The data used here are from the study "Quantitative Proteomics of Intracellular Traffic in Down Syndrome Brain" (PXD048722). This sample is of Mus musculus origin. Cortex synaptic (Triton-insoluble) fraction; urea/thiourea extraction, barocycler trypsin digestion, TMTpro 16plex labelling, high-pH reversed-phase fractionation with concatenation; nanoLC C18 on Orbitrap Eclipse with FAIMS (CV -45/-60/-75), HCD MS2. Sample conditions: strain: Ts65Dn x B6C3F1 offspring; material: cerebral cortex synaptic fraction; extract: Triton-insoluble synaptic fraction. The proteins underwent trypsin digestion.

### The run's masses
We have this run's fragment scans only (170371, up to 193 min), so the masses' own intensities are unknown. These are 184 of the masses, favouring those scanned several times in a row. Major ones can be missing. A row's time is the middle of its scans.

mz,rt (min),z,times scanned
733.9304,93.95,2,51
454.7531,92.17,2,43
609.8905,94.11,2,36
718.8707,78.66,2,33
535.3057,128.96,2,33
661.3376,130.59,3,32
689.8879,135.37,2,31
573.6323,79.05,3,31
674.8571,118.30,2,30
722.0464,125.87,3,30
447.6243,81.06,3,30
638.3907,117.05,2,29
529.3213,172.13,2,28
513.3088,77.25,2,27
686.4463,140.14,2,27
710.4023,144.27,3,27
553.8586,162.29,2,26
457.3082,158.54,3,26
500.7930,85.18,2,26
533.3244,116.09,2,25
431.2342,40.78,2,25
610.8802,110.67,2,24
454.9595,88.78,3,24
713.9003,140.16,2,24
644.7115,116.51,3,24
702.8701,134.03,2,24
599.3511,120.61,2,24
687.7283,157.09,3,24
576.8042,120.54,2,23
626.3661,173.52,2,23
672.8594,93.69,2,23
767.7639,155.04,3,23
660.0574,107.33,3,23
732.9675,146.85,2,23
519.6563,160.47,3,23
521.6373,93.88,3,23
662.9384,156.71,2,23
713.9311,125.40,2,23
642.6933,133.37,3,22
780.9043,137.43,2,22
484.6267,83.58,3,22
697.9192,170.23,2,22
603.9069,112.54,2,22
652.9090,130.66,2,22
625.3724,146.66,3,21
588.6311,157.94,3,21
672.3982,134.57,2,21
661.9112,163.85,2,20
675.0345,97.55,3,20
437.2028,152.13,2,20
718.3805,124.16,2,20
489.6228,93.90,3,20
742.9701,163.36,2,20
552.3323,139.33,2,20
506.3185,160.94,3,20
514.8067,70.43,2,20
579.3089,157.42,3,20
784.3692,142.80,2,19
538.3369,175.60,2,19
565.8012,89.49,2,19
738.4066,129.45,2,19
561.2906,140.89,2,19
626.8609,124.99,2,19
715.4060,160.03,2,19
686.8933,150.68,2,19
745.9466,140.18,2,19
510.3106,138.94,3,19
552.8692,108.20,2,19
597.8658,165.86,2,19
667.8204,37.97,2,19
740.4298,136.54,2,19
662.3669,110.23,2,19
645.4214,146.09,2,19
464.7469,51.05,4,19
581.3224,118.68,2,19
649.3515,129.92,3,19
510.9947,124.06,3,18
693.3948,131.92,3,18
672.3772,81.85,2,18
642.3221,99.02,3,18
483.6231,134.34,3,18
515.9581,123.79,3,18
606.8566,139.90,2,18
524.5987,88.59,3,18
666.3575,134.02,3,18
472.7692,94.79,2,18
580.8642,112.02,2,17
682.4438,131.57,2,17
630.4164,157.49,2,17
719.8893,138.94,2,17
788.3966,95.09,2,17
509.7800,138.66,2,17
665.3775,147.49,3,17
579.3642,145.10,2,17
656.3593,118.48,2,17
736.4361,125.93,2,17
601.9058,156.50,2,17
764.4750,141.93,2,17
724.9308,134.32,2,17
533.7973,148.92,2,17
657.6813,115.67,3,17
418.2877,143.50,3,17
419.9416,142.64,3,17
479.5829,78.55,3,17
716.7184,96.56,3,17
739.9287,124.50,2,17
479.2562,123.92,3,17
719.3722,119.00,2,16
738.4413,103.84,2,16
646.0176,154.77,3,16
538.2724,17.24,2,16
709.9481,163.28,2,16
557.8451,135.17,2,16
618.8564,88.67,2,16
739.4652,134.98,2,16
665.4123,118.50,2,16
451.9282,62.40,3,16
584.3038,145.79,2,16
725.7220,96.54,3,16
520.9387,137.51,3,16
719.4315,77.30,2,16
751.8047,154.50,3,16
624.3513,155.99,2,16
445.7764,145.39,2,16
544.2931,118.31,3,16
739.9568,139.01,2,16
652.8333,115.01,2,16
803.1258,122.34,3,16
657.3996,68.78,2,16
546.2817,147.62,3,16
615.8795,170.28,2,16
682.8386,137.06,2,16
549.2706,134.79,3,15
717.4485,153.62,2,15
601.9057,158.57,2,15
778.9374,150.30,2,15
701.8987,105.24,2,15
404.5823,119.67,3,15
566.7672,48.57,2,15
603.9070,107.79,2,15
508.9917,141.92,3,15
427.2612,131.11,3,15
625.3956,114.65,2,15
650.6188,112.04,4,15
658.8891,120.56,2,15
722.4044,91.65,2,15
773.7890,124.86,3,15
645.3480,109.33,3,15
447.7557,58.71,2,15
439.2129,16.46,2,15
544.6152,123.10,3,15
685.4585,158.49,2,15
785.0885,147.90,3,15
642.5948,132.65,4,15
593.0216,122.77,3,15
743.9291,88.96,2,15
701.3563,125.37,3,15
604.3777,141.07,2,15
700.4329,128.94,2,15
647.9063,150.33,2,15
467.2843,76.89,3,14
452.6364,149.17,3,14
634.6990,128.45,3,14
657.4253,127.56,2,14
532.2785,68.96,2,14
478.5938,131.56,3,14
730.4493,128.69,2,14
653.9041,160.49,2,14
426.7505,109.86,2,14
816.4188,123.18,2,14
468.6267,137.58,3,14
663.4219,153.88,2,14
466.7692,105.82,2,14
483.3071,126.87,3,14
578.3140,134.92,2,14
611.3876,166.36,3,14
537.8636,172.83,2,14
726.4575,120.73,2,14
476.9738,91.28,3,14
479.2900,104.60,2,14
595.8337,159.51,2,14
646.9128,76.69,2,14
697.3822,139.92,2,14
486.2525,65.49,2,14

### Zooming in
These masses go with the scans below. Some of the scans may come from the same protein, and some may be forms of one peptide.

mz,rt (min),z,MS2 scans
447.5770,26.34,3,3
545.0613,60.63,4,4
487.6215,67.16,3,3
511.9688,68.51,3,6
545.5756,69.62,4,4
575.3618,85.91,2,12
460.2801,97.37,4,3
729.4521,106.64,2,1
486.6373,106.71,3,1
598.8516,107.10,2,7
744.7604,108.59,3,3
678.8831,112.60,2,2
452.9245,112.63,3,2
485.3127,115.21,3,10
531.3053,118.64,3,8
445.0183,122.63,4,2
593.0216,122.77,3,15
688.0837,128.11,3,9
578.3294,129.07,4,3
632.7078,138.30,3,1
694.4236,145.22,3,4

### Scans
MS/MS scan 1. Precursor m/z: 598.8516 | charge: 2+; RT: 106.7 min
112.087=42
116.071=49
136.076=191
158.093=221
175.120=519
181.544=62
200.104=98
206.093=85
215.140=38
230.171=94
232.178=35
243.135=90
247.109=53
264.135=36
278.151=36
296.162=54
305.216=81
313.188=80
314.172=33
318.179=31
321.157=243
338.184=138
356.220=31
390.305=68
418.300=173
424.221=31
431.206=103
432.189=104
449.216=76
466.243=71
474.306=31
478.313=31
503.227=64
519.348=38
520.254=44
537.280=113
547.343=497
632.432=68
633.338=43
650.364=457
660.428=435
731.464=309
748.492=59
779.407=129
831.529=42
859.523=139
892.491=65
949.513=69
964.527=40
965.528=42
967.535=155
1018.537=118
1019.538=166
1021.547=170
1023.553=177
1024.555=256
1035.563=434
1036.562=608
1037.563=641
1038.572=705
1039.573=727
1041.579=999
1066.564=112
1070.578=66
ID: [+304.2071]-LELAQYR [secure]
Ions assigned:
m/z 175.120: y(1)
m/z 338.184: y(2)
m/z 466.243: y(3)
m/z 537.280: y(4)
m/z 650.364: y(5)
m/z 779.407: y(6)
m/z 418.300: b(1)
m/z 547.343: b(2)
m/z 660.428: b(3)
m/z 731.464: b(4)
m/z 859.523: b(5)
m/z 158.093: y(1)-NH3
m/z 321.157: y(2)-NH3
m/z 449.216: y(3)-NH3
m/z 520.254: y(4)-NH3
m/z 633.338: y(5)-NH3
m/z 390.305: a(1)
m/z 519.348: a(2)
m/z 632.432: a(3)
m/z 831.529: a(5)
m/z 296.162: int ELA-H2O
m/z 313.188: int LAQ
m/z 314.172: int ELA
m/z 112.087: immonium R-NH3
m/z 136.076: immonium Y
m/z 305.216: whole tag

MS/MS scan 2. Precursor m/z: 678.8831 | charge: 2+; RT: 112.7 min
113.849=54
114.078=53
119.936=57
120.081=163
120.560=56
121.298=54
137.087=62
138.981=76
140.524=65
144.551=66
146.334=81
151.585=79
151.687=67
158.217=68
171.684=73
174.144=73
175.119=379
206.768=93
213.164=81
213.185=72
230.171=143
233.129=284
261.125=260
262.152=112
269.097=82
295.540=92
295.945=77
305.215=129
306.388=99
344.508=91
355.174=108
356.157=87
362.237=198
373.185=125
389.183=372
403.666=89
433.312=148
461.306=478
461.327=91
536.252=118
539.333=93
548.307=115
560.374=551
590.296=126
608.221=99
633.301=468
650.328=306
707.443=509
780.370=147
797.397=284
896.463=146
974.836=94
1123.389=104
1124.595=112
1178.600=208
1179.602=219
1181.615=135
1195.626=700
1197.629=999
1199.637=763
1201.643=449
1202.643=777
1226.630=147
ID: [+304.2071]-GVVFPYQSR [secure]
Ions assigned:
m/z 175.119: y(1)
m/z 262.152: y(2)
m/z 650.328: y(5)
m/z 797.397: y(6)
m/z 896.463: y(7)
m/z 362.237: b(1)
m/z 461.306: b(2)
m/z 560.374: b(3)
m/z 707.443: b(4)
m/z 373.185: y(3)-NH3
m/z 536.252: y(4)-NH3
m/z 633.301: y(5)-NH3
m/z 780.370: y(6)-NH3
m/z 433.312: a(2)
m/z 389.183: int PYQ
m/z 120.081: immonium F
m/z 305.215: whole tag

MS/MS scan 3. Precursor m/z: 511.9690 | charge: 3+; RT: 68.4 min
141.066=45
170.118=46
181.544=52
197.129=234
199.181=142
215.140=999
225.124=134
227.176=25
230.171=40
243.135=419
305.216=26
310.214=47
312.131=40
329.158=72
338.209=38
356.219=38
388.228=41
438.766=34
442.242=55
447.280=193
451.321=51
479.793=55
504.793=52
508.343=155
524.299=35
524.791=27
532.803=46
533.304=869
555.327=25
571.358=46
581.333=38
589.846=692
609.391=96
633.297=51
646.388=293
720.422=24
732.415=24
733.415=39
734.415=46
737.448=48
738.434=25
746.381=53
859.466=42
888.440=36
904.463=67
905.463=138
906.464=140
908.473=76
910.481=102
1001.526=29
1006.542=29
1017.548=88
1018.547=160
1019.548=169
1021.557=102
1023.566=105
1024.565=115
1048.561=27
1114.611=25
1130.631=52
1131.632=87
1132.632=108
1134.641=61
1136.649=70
ID: ELIIGDRQTGK[+304.2071] [secure]
Ions assigned:
m/z 451.321: y(1)
m/z 508.343: y(2)
m/z 609.391: y(3)
m/z 737.448: y(4)
m/z 447.280: y(5)^2
m/z 504.793: y(6)^2
m/z 533.304: y(7)^2
m/z 589.846: y(8)^2
m/z 646.388: y(9)^2
m/z 243.135: b(2)
m/z 356.219: b(3)
m/z 720.422: y(4)-NH3
m/z 438.766: y(5)-NH3^2
m/z 524.299: y(7)-H2O^2
m/z 524.791: y(7)-NH3^2
m/z 581.333: y(8)-NH3^2
m/z 225.124: b(2)-H2O
m/z 338.209: b(3)-H2O
m/z 215.140: a(2)
m/z 199.181: int LI-CO
m/z 227.176: int LI
m/z 329.158: int GDR
m/z 442.242: int IGDR
m/z 305.216: whole tag

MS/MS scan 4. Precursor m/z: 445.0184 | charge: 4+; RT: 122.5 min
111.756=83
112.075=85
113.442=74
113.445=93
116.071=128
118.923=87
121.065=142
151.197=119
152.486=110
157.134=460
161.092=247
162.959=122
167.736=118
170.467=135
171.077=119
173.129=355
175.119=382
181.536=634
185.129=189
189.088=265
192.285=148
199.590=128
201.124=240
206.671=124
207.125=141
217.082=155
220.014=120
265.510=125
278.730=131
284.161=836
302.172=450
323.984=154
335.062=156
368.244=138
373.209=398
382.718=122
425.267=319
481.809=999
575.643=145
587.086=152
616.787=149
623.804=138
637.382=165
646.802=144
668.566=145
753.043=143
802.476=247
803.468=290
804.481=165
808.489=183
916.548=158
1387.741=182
ID: TSIAIDTIINQK[+304.2071]R [secure]
Ions assigned:
m/z 175.119: y(1)
m/z 368.244: y(3)^2
m/z 425.267: y(4)^2
m/z 481.809: y(5)^2
m/z 189.088: b(2)
m/z 302.172: b(3)
m/z 373.209: b(4)
m/z 637.382: y(8)-H2O^2
m/z 171.077: b(2)-H2O
m/z 284.161: b(3)-H2O
m/z 161.092: a(2)

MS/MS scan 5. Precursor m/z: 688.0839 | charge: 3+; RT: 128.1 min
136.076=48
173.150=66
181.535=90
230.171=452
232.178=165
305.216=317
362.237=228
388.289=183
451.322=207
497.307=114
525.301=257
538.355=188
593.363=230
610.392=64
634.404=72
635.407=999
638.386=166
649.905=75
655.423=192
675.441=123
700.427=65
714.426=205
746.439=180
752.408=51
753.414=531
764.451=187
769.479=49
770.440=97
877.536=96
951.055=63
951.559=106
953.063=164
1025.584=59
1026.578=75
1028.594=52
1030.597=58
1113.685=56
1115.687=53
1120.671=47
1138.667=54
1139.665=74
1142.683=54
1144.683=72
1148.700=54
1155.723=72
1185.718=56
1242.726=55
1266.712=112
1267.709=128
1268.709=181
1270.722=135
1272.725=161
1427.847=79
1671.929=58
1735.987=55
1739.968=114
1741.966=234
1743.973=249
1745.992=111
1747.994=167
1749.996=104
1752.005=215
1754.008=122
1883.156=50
ID: [+304.2071]-GYLDK[+304.2071]LEPSK[+304.2071] [secure]
Ions assigned:
m/z 451.322: y(1)
m/z 538.355: y(2)
m/z 635.407: y(3)
m/z 764.451: y(4)
m/z 877.536: y(5)
m/z 655.423: y(6)^2
m/z 769.479: y(8)^2
m/z 362.237: b(1)
m/z 525.301: b(2)
m/z 638.386: b(3)
m/z 753.414: b(4)
m/z 1185.718: b(5)
m/z 593.363: b(5)^2
m/z 649.905: b(6)^2
m/z 1427.847: b(7)
m/z 714.426: b(7)^2
m/z 746.439: y(4)-H2O
m/z 497.307: a(2)
m/z 610.392: a(3)
m/z 675.441: int K[+304.2071]LE
m/z 136.076: immonium Y
m/z 305.216: whole tag

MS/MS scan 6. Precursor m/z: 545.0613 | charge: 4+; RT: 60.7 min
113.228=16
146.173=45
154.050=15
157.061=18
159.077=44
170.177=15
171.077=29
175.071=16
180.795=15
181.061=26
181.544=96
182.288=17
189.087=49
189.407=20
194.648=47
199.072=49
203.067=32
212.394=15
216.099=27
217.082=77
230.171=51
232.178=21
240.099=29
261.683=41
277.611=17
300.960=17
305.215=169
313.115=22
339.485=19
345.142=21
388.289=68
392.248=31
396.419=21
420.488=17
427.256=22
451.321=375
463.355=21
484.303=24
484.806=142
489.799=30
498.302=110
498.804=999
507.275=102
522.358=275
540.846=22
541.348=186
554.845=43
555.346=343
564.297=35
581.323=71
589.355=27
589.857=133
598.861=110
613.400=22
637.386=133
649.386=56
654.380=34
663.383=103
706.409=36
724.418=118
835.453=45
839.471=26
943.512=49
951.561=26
ID: [+304.2071]-SDGK[+304.2071]ISEQSDAK[+304.2071] [secure]
Ions assigned:
m/z 451.321: y(1)
m/z 522.358: y(2)
m/z 261.683: y(2)^2
m/z 637.386: y(3)
m/z 724.418: y(4)
m/z 392.248: b(1)
m/z 507.275: b(2)
m/z 564.297: b(3)
m/z 498.804: b(4)^2
m/z 555.346: b(5)^2
m/z 598.861: b(6)^2
m/z 663.383: b(7)^2
m/z 706.409: y(4)-H2O
m/z 835.453: y(5)-NH3
m/z 489.799: b(4)-H2O^2
m/z 589.857: b(6)-H2O^2
m/z 654.380: b(7)-H2O^2
m/z 175.071: int SD-CO
m/z 189.087: int SE-CO
m/z 199.072: int SE-H2O
m/z 203.067: int SD
m/z 216.099: int QS
m/z 217.082: int SE
m/z 345.142: int SEQ
m/z 305.215: whole tag

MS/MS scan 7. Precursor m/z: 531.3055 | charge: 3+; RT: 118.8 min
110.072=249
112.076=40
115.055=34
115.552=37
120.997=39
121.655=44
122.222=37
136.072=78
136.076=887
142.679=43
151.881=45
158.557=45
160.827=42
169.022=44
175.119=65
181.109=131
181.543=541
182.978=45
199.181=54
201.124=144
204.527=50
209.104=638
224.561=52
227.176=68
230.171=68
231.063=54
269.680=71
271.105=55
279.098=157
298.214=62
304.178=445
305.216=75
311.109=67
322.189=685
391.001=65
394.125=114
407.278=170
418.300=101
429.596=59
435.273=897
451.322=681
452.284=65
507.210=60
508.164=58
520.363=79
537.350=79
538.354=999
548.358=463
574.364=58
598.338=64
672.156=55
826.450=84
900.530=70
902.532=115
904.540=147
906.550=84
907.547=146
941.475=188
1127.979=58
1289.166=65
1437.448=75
ID: HALIIYDDLSK[+304.2071] [secure]
Ions assigned:
m/z 451.322: y(1)
m/z 538.354: y(2)
m/z 269.680: y(2)^2
m/z 209.104: b(2)
m/z 322.189: b(3)
m/z 435.273: b(4)
m/z 548.358: b(5)
m/z 826.450: b(7)
m/z 941.475: b(8)
m/z 304.178: b(3)-H2O
m/z 181.109: a(2)
m/z 407.278: a(4)
m/z 520.363: a(5)
m/z 199.181: int LI-CO
m/z 201.124: int LS
m/z 227.176: int LI
m/z 231.063: int DD
m/z 279.098: int YD
m/z 298.214: int ALI
m/z 394.125: int YDD
m/z 507.210: int IYDD
m/z 110.072: immonium H
m/z 136.076: immonium Y
m/z 305.216: whole tag

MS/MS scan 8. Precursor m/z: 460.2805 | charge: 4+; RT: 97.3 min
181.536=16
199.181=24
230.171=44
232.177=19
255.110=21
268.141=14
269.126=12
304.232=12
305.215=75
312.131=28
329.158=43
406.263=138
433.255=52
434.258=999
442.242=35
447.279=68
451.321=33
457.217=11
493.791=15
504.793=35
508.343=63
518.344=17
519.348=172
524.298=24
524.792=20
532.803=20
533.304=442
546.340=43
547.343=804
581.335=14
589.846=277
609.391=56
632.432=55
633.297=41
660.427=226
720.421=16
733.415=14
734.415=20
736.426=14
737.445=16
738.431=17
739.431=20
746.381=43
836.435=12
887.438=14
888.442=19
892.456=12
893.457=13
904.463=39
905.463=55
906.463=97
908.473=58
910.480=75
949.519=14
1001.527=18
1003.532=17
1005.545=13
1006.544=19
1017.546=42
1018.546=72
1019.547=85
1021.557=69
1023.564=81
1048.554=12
Relative to scan 3, this peptide measures about 304.21 Da heavier. Shared peaks include scan 3's y(1), y(2), y(3), y(4), y(5)^2, y(6)^2, y(7)^2 and y(8)^2. Moved by the same mass: scan 3's b(2) to 547.343, b(3) to 660.427.
ID: [+304.2071]-ELIIGDRQTGK[+304.2071] [secure]
Ions assigned:
m/z 451.321: y(1)
m/z 508.343: y(2)
m/z 609.391: y(3)
m/z 737.445: y(4)
m/z 447.279: y(5)^2
m/z 504.793: y(6)^2
m/z 533.304: y(7)^2
m/z 589.846: y(8)^2
m/z 434.258: b(1)
m/z 547.343: b(2)
m/z 660.427: b(3)
m/z 720.421: y(4)-NH3
m/z 524.298: y(7)-H2O^2
m/z 524.792: y(7)-NH3^2
m/z 581.335: y(8)-NH3^2
m/z 406.263: a(1)
m/z 519.348: a(2)
m/z 632.432: a(3)
m/z 329.158: int GDR
m/z 442.242: int IGDR
m/z 457.217: int GDRQ
m/z 305.215: whole tag

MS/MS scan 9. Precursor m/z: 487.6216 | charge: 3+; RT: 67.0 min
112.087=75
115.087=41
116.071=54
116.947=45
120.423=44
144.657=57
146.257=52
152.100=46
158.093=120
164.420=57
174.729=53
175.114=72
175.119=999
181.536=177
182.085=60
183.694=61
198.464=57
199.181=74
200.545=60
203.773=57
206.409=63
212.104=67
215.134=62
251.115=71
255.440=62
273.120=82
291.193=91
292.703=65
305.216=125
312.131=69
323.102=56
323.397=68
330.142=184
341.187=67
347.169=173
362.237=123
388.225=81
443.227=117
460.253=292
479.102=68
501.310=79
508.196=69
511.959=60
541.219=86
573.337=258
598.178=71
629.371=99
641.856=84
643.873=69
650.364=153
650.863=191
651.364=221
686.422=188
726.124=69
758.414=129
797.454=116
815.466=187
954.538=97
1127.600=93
ID: [+304.2071]-GQRELIIGDR [secure]
Ions assigned:
m/z 175.119: y(1)
m/z 347.169: y(3)
m/z 460.253: y(4)
m/z 573.337: y(5)
m/z 686.422: y(6)
m/z 815.466: y(7)
m/z 362.237: b(1)
m/z 388.225: b(4)^2
m/z 501.310: b(6)^2
m/z 643.873: b(9)^2
m/z 158.093: y(1)-NH3
m/z 273.120: y(2)-NH3
m/z 330.142: y(3)-NH3
m/z 443.227: y(4)-NH3
m/z 797.454: y(7)-H2O
m/z 954.538: y(8)-NH3
m/z 629.371: b(3)-NH3
m/z 758.414: b(4)-NH3
m/z 112.087: immonium R-NH3
m/z 305.216: whole tag

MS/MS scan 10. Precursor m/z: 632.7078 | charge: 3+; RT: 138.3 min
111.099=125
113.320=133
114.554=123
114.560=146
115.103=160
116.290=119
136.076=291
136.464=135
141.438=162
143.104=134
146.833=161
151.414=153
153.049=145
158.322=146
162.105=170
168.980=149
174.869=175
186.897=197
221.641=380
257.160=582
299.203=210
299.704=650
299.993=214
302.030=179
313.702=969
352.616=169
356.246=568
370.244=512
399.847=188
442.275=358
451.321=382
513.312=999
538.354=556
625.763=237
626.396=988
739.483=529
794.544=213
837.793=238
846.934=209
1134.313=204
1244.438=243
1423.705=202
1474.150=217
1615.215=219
Against scan 7, this peptide measures about 304.21 Da heavier. The peaks in common include scan 7's y(1) and y(2). Moved by the same mass: that scan's b(2) to 513.312, b(3) to 626.396, b(4) to 739.483.
ID: [+304.2071]-HALIIYDDLSK[+304.2071] [secure]
Ions assigned:
m/z 451.321: y(1)
m/z 538.354: y(2)
m/z 442.275: b(1)
m/z 221.641: b(1)^2
m/z 513.312: b(2)
m/z 257.160: b(2)^2
m/z 626.396: b(3)
m/z 313.702: b(3)^2
m/z 739.483: b(4)
m/z 370.244: b(4)^2
m/z 136.076: immonium Y

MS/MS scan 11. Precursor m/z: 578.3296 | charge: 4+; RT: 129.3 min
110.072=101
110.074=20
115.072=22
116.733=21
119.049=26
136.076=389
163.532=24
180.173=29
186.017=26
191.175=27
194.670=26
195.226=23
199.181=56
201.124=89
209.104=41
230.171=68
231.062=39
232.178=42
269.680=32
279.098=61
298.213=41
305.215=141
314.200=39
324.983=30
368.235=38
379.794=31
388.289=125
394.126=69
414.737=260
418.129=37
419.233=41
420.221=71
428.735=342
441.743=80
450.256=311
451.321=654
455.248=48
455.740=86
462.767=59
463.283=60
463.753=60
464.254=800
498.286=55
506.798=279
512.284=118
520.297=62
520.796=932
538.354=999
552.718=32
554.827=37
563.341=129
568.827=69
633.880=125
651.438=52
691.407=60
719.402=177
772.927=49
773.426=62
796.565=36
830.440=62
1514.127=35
Compared with scan 10, the neutral mass is about 414.19 Da heavier. Recurring here: that scan's y(1) and y(2). Shifted by that mass, divided by the ion's charge: that scan's b(1)^2 to 428.735 (b(5)^2 here), b(2)^2 to 464.254 (b(6)^2 here), b(3)^2 to 520.796 (b(7)^2 here).
ID: DNGK[+304.2071]HALIIYDDLSK[+304.2071] [secure]
Ions assigned:
m/z 451.321: y(1)
m/z 538.354: y(2)
m/z 269.680: y(2)^2
m/z 651.438: y(3)
m/z 719.402: b(4)
m/z 428.735: b(5)^2
m/z 464.254: b(6)^2
m/z 520.796: b(7)^2
m/z 633.880: b(9)^2
m/z 772.927: b(11)^2
m/z 830.440: b(12)^2
m/z 420.221: b(5)-NH3^2
m/z 455.248: b(6)-H2O^2
m/z 455.740: b(6)-NH3^2
m/z 512.284: b(7)-NH3^2
m/z 568.827: b(8)-NH3^2
m/z 691.407: a(4)
m/z 201.124: int LS
m/z 209.104: int HA
m/z 231.062: int DD
m/z 279.098: int YD
m/z 298.213: int ALI
m/z 394.126: int YDD
m/z 110.072: immonium H
m/z 136.076: immonium Y
m/z 305.215: whole tag
m/z 773.426: b(11)^2+i

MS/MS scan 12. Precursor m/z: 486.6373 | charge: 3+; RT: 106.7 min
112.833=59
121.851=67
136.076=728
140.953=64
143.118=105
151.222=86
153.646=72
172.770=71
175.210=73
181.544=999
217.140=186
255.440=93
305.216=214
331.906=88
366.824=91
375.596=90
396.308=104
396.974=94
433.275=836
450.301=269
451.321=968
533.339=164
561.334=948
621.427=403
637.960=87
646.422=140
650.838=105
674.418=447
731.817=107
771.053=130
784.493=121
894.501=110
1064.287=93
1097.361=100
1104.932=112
ID: [+304.2071]-QQLYGIK[+304.2071] [secure]
Ions assigned:
m/z 451.321: y(1)
m/z 621.427: y(3)
m/z 784.493: y(4)
m/z 433.275: b(1)
m/z 561.334: b(2)
m/z 674.418: b(3)
m/z 894.501: b(5)
m/z 533.339: a(2)
m/z 646.422: a(3)
m/z 136.076: immonium Y
m/z 305.216: whole tag

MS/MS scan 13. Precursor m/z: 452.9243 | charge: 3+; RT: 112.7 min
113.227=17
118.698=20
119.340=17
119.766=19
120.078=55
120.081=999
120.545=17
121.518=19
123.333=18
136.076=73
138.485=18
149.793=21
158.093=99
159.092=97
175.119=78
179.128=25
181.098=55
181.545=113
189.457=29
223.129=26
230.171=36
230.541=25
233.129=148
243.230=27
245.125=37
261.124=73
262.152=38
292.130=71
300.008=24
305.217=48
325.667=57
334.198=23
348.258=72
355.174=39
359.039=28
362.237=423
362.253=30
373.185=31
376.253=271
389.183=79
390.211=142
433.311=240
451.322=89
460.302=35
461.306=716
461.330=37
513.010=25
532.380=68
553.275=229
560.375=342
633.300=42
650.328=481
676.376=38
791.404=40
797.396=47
The same neutral mass as scan 2, in a different charge state and at about the same time. The peaks in common include that scan's b(1), b(2), b(3), y(1), y(2), y(5) and y(6).
ID: [+304.2071]-GVVFPYQSR [secure]
Ions assigned:
m/z 175.119: y(1)
m/z 262.152: y(2)
m/z 390.211: y(3)
m/z 553.275: y(4)
m/z 650.328: y(5)
m/z 325.667: y(5)^2
m/z 797.396: y(6)
m/z 362.237: b(1)
m/z 461.306: b(2)
m/z 560.375: b(3)
m/z 158.093: y(1)-NH3
m/z 245.125: y(2)-NH3
m/z 373.185: y(3)-NH3
m/z 633.300: y(5)-NH3
m/z 433.311: a(2)
m/z 532.380: a(3)
m/z 233.129: int PY-CO
m/z 261.124: int PY
m/z 292.130: int YQ
m/z 389.183: int PYQ
m/z 120.081: immonium F
m/z 136.076: immonium Y
m/z 305.217: whole tag

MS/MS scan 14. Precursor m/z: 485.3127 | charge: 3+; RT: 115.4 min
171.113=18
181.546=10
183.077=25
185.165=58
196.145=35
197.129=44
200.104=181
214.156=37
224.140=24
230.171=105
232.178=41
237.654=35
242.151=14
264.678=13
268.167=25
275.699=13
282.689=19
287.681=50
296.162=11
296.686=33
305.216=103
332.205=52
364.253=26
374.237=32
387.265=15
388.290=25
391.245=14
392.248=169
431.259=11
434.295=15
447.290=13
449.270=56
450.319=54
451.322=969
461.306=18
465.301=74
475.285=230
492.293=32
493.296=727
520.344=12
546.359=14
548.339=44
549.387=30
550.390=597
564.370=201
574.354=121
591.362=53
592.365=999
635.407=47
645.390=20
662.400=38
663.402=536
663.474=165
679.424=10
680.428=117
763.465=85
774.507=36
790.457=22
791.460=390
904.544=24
ID: [+304.2071]-STVAQLVK[+304.2071] [secure]
Ions assigned:
m/z 451.322: y(1)
m/z 550.390: y(2)
m/z 275.699: y(2)^2
m/z 663.474: y(3)
m/z 392.248: b(1)
m/z 493.296: b(2)
m/z 592.365: b(3)
m/z 663.402: b(4)
m/z 791.460: b(5)
m/z 904.544: b(6)
m/z 434.295: y(1)-NH3
m/z 774.507: y(4)-NH3
m/z 475.285: b(2)-H2O
m/z 574.354: b(3)-H2O
m/z 645.390: b(4)-H2O
m/z 364.253: a(1)
m/z 465.301: a(2)
m/z 564.370: a(3)
m/z 635.407: a(4)
m/z 763.465: a(5)
m/z 171.113: int VA
m/z 200.104: int AQ
m/z 214.156: int QL-CO
m/z 242.151: int QL
m/z 305.216: whole tag

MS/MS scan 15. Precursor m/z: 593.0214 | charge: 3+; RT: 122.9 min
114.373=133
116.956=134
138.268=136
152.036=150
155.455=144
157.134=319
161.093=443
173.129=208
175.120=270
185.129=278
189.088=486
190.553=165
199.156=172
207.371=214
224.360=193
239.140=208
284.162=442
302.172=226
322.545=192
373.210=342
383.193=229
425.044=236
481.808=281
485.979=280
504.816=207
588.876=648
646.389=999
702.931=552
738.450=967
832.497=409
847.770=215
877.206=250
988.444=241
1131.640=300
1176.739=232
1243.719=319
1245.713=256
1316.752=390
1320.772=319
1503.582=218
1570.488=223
The same neutral mass as scan 4, at another charge and at about the same time. Recurring here: scan 4's b(2), b(3), b(4), y(1) and y(5)^2.
ID: TSIAIDTIINQK[+304.2071]R [secure]
Ions assigned:
m/z 175.120: y(1)
m/z 481.808: y(5)^2
m/z 1176.739: y(7)
m/z 588.876: y(7)^2
m/z 646.389: y(8)^2
m/z 702.931: y(9)^2
m/z 738.450: y(10)^2
m/z 189.088: b(2)
m/z 302.172: b(3)
m/z 373.210: b(4)
m/z 832.497: y(4)-NH3
m/z 284.162: b(3)-H2O
m/z 161.093: a(2)
m/z 157.134: int IA-CO
m/z 185.129: int IA

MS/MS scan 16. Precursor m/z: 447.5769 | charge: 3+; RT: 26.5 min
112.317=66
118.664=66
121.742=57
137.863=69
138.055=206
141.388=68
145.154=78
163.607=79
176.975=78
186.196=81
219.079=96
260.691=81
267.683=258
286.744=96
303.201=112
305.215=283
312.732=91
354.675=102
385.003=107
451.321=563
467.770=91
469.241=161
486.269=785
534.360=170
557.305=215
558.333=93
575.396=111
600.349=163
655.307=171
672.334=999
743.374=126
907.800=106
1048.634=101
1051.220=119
ID: RLTDADAM[+15.9949]K[+304.2071] [secure]
Ions assigned:
m/z 451.321: y(1)
m/z 486.269: b(4)
m/z 557.305: b(5)
m/z 672.334: b(6)
m/z 743.374: b(7)
m/z 534.360: y(2)-CH4SO
m/z 469.241: b(4)-NH3
m/z 655.307: b(6)-NH3
m/z 219.079: int AM[+15.9949]
m/z 305.215: whole tag

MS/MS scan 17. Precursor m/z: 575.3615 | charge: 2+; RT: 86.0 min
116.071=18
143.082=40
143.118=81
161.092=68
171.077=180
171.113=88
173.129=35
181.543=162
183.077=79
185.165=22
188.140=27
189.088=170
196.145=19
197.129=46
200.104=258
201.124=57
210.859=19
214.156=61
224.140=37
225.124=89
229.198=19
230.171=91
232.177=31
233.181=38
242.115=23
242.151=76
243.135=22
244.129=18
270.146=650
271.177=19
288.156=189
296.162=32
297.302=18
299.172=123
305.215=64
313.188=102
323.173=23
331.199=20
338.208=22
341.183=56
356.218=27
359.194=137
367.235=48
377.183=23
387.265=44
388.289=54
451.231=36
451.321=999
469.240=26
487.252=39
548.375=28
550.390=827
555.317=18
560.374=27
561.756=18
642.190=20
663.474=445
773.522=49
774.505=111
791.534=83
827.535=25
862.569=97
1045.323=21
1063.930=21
Relative to scan 14, this peptide measures about 304.21 Da lighter. Shared peaks include that scan's y(1), y(2) and y(3). Moved by the same mass: that scan's b(2) to 189.088, b(3) to 288.156, b(4) to 359.194, b(5) to 487.252.
ID: STVAQLVK[+304.2071] [secure]
Ions assigned:
m/z 451.321: y(1)
m/z 550.390: y(2)
m/z 663.474: y(3)
m/z 791.534: y(4)
m/z 862.569: y(5)
m/z 189.088: b(2)
m/z 288.156: b(3)
m/z 359.194: b(4)
m/z 487.252: b(5)
m/z 773.522: y(4)-H2O
m/z 774.505: y(4)-NH3
m/z 171.077: b(2)-H2O
m/z 270.146: b(3)-H2O
m/z 341.183: b(4)-H2O
m/z 469.240: b(5)-H2O
m/z 161.092: a(2)
m/z 331.199: a(4)
m/z 143.118: int VA-CO
m/z 171.113: int VA
m/z 173.129: int TV-CO
m/z 200.104: int AQ
m/z 201.124: int TV
m/z 214.156: int QL-CO
m/z 242.151: int QL
m/z 299.172: int VAQ
m/z 313.188: int AQL
m/z 305.215: whole tag

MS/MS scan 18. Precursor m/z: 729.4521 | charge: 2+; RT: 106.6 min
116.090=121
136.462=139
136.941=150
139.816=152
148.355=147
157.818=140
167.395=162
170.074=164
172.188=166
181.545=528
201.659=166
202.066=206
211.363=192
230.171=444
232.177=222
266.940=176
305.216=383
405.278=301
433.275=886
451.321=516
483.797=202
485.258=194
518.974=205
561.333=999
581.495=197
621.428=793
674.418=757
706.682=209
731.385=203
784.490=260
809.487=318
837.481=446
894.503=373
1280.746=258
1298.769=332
The same neutral mass as scan 12, at another charge and at about the same time. Recurring here: scan 12's b(1), b(2), b(3), b(5), y(1), y(3) and y(4).
ID: [+304.2071]-QQLYGIK[+304.2071] [secure]
Ions assigned:
m/z 451.321: y(1)
m/z 621.428: y(3)
m/z 784.490: y(4)
m/z 433.275: b(1)
m/z 561.333: b(2)
m/z 674.418: b(3)
m/z 837.481: b(4)
m/z 894.503: b(5)
m/z 405.278: a(1)
m/z 809.487: a(4)
m/z 305.216: whole tag

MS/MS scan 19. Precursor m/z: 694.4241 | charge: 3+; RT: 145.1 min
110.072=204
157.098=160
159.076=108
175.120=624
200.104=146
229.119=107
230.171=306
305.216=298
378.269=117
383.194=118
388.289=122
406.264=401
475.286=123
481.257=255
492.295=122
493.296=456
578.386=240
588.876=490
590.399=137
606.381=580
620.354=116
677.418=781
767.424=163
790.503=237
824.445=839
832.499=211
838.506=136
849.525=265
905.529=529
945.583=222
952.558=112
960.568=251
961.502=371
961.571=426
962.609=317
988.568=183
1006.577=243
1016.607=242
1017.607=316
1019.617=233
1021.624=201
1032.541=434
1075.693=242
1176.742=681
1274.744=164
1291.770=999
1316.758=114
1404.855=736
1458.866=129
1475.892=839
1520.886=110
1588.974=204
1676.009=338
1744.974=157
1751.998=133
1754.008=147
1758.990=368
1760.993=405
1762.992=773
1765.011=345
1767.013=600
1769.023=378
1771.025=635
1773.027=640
Relative to scan 4, this peptide measures about 304.21 Da heavier. Recurring here: that scan's y(1). Moved by the same mass: scan 4's b(2) to 493.296, b(3) to 606.381, b(4) to 677.418.
ID: [+304.2071]-TSIAIDTIINQK[+304.2071]R [secure]
Ions assigned:
m/z 175.120: y(1)
m/z 849.525: y(4)
m/z 962.609: y(5)
m/z 1075.693: y(6)
m/z 1176.742: y(7)
m/z 588.876: y(7)^2
m/z 1291.770: y(8)
m/z 1404.855: y(9)
m/z 1475.892: y(10)
m/z 1588.974: y(11)
m/z 1676.009: y(12)
m/z 838.506: y(12)^2
m/z 406.264: b(1)
m/z 493.296: b(2)
m/z 606.381: b(3)
m/z 677.418: b(4)
m/z 790.503: b(5)
m/z 905.529: b(6)
m/z 1006.577: b(7)
m/z 590.399: y(2)-NH3
m/z 832.499: y(4)-NH3
m/z 945.583: y(5)-NH3
m/z 1274.744: y(8)-NH3
m/z 1458.866: y(10)-NH3
m/z 475.286: b(2)-H2O
m/z 988.568: b(7)-H2O
m/z 378.269: a(1)
m/z 578.386: a(3)
m/z 229.119: int ID
m/z 305.216: whole tag

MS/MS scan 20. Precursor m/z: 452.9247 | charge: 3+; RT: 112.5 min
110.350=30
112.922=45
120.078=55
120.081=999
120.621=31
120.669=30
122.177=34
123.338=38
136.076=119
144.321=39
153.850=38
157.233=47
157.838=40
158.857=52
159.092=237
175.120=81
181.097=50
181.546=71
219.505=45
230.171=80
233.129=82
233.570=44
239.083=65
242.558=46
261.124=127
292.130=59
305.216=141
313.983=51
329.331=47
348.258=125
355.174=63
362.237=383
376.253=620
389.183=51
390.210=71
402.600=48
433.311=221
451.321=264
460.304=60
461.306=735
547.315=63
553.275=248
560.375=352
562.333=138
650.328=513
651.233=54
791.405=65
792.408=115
The same neutral mass as scan 2, at another charge and at about the same time. The peaks in common include scan 2's b(1), b(2), b(3), y(1) and y(5).
ID: [+304.2071]-GVVFPYQSR [secure]
Ions assigned:
m/z 175.120: y(1)
m/z 390.210: y(3)
m/z 553.275: y(4)
m/z 650.328: y(5)
m/z 362.237: b(1)
m/z 461.306: b(2)
m/z 560.375: b(3)
m/z 433.311: a(2)
m/z 233.129: int PY-CO
m/z 261.124: int PY
m/z 292.130: int YQ
m/z 389.183: int PYQ
m/z 120.081: immonium F
m/z 136.076: immonium Y
m/z 305.216: whole tag

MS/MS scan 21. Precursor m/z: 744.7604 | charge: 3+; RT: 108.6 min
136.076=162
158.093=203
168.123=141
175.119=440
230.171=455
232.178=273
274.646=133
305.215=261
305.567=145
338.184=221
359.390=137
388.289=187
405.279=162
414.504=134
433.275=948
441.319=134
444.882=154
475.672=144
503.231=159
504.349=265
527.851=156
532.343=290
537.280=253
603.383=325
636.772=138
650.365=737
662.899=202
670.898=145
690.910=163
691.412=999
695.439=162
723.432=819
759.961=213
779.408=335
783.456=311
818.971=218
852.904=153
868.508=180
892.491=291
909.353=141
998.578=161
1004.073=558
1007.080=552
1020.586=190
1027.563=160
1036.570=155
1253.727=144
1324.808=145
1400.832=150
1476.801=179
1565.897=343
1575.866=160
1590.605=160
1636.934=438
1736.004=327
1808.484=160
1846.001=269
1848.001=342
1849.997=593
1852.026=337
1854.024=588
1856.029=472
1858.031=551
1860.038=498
Compared with scan 1, this peptide measures about 1035.57 Da heavier. Recurring here: scan 1's y(1), y(2), y(4), y(5) and y(6).
ID: [+304.2071]-QVAGTM[+15.9949]K[+304.2071]LELAQYR [secure]
Ions assigned:
m/z 175.119: y(1)
m/z 338.184: y(2)
m/z 537.280: y(4)
m/z 650.365: y(5)
m/z 779.408: y(6)
m/z 892.491: y(7)
m/z 1324.808: y(8)
m/z 662.899: y(8)^2
m/z 433.275: b(1)
m/z 532.343: b(2)
m/z 603.383: b(3)
m/z 670.898: b(7)^2
m/z 158.093: y(1)-NH3
m/z 1636.934: y(12)-CH4SO
m/z 1736.004: y(13)-CH4SO
m/z 1565.897: b(9)-NH3
m/z 783.456: b(9)-NH3^2
m/z 1020.586: b(13)-H2O^2
m/z 405.279: a(1)
m/z 504.349: a(2)
m/z 723.432: prec-CH4SO^3
m/z 136.076: immonium Y
m/z 305.215: whole tag

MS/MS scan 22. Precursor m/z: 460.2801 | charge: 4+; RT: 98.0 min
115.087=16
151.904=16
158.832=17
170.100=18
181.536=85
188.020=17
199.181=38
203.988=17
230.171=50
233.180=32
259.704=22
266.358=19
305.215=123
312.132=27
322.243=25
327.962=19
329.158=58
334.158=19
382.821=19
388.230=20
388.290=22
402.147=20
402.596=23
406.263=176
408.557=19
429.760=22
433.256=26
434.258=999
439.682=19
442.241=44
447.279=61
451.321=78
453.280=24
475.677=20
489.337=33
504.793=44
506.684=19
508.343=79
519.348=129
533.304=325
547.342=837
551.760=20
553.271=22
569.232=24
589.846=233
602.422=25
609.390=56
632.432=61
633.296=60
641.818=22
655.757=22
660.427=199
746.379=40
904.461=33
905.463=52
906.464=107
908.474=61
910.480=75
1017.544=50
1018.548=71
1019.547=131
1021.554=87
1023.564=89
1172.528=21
The same precursor as scan 8. Recurring here: scan 8's b(3), y(1), y(2), y(3), y(5)^2, y(6)^2, y(7)^2 and y(8)^2.
ID: [+304.2071]-ELIIGDRQTGK[+304.2071] [secure]
Ions assigned:
m/z 451.321: y(1)
m/z 508.343: y(2)
m/z 609.390: y(3)
m/z 447.279: y(5)^2
m/z 504.793: y(6)^2
m/z 533.304: y(7)^2
m/z 589.846: y(8)^2
m/z 434.258: b(1)
m/z 547.342: b(2)
m/z 660.427: b(3)
m/z 406.263: a(1)
m/z 519.348: a(2)
m/z 632.432: a(3)
m/z 329.158: int GDR
m/z 442.241: int IGDR
m/z 305.215: whole tag

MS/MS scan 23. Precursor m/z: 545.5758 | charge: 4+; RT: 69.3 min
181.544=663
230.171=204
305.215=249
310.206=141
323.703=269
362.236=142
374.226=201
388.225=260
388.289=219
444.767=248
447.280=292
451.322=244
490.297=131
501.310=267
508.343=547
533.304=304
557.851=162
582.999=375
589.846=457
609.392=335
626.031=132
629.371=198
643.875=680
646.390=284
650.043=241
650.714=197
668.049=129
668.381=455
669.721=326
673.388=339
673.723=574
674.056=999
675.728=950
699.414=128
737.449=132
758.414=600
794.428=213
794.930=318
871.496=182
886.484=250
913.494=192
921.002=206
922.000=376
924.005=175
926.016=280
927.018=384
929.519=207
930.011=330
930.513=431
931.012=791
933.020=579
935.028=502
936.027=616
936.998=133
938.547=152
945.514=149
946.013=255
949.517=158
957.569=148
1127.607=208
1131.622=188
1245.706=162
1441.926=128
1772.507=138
Compared with scan 8, this peptide measures about 341.18 Da heavier. The peaks in common include scan 8's y(1), y(2), y(3), y(4), y(5)^2, y(7)^2 and y(8)^2.
ID: [+304.2071]-GQRELIIGDRQTGK[+304.2071] [secure]
Ions assigned:
m/z 451.322: y(1)
m/z 508.343: y(2)
m/z 609.392: y(3)
m/z 737.449: y(4)
m/z 447.280: y(5)^2
m/z 533.304: y(7)^2
m/z 589.846: y(8)^2
m/z 362.236: b(1)
m/z 490.297: b(2)
m/z 323.703: b(3)^2
m/z 388.225: b(4)^2
m/z 444.767: b(5)^2
m/z 501.310: b(6)^2
m/z 557.851: b(7)^2
m/z 643.875: b(9)^2
m/z 629.371: b(3)-NH3
m/z 758.414: b(4)-NH3
m/z 871.496: b(5)-NH3
m/z 305.215: whole tag

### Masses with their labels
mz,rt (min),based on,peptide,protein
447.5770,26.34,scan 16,RLTDADAM[+15.9949]K[+304.2071],Atp5f1a
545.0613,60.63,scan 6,[+304.2071]-SDGK[+304.2071]ISEQSDAK[+304.2071],Atp5f1a
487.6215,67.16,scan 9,[+304.2071]-GQRELIIGDR,Atp5f1a
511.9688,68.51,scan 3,ELIIGDRQTGK[+304.2071],Atp5f1a
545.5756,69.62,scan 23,[+304.2071]-GQRELIIGDRQTGK[+304.2071],Atp5f1a
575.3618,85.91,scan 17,STVAQLVK[+304.2071],Atp5f1a
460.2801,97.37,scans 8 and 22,[+304.2071]-ELIIGDRQTGK[+304.2071],Atp5f1a
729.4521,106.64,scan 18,[+304.2071]-QQLYGIK[+304.2071],Slc25a51
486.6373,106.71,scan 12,[+304.2071]-QQLYGIK[+304.2071],Slc25a51
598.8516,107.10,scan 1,[+304.2071]-LELAQYR,Atp5f1a
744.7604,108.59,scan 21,[+304.2071]-QVAGTM[+15.9949]K[+304.2071]LELAQYR,Atp5f1a
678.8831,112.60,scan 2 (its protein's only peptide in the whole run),[+304.2071]-GVVFPYQSR,Hapln3 (rests on one peptide)
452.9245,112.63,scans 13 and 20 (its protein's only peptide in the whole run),[+304.2071]-GVVFPYQSR,Hapln3 (rests on one peptide)
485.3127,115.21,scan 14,[+304.2071]-STVAQLVK[+304.2071],Atp5f1a
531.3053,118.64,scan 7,HALIIYDDLSK[+304.2071],Atp5f1a
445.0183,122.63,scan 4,TSIAIDTIINQK[+304.2071]R,Atp5f1a
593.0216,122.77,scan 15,TSIAIDTIINQK[+304.2071]R,Atp5f1a
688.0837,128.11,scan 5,[+304.2071]-GYLDK[+304.2071]LEPSK[+304.2071],Atp5f1a
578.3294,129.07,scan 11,DNGK[+304.2071]HALIIYDDLSK[+304.2071],Atp5f1a
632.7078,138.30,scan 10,[+304.2071]-HALIIYDDLSK[+304.2071],Atp5f1a
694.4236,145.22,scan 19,[+304.2071]-TSIAIDTIINQK[+304.2071]R,Atp5f1a

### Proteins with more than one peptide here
- Scans 1, 3, 4, 5, 6, 7, 8, 9, 10, 11, 14, 15, 16, 17, 19, 21, 22 and 23: 12 peptides of ATP synthase F(1) complex subunit alpha, mitochondrial (Atp5f1a, Q03265). These scans cover residues 205-231, 254-270, 302-316, 428-441, 494-503 and 528-539 of its 553 residues.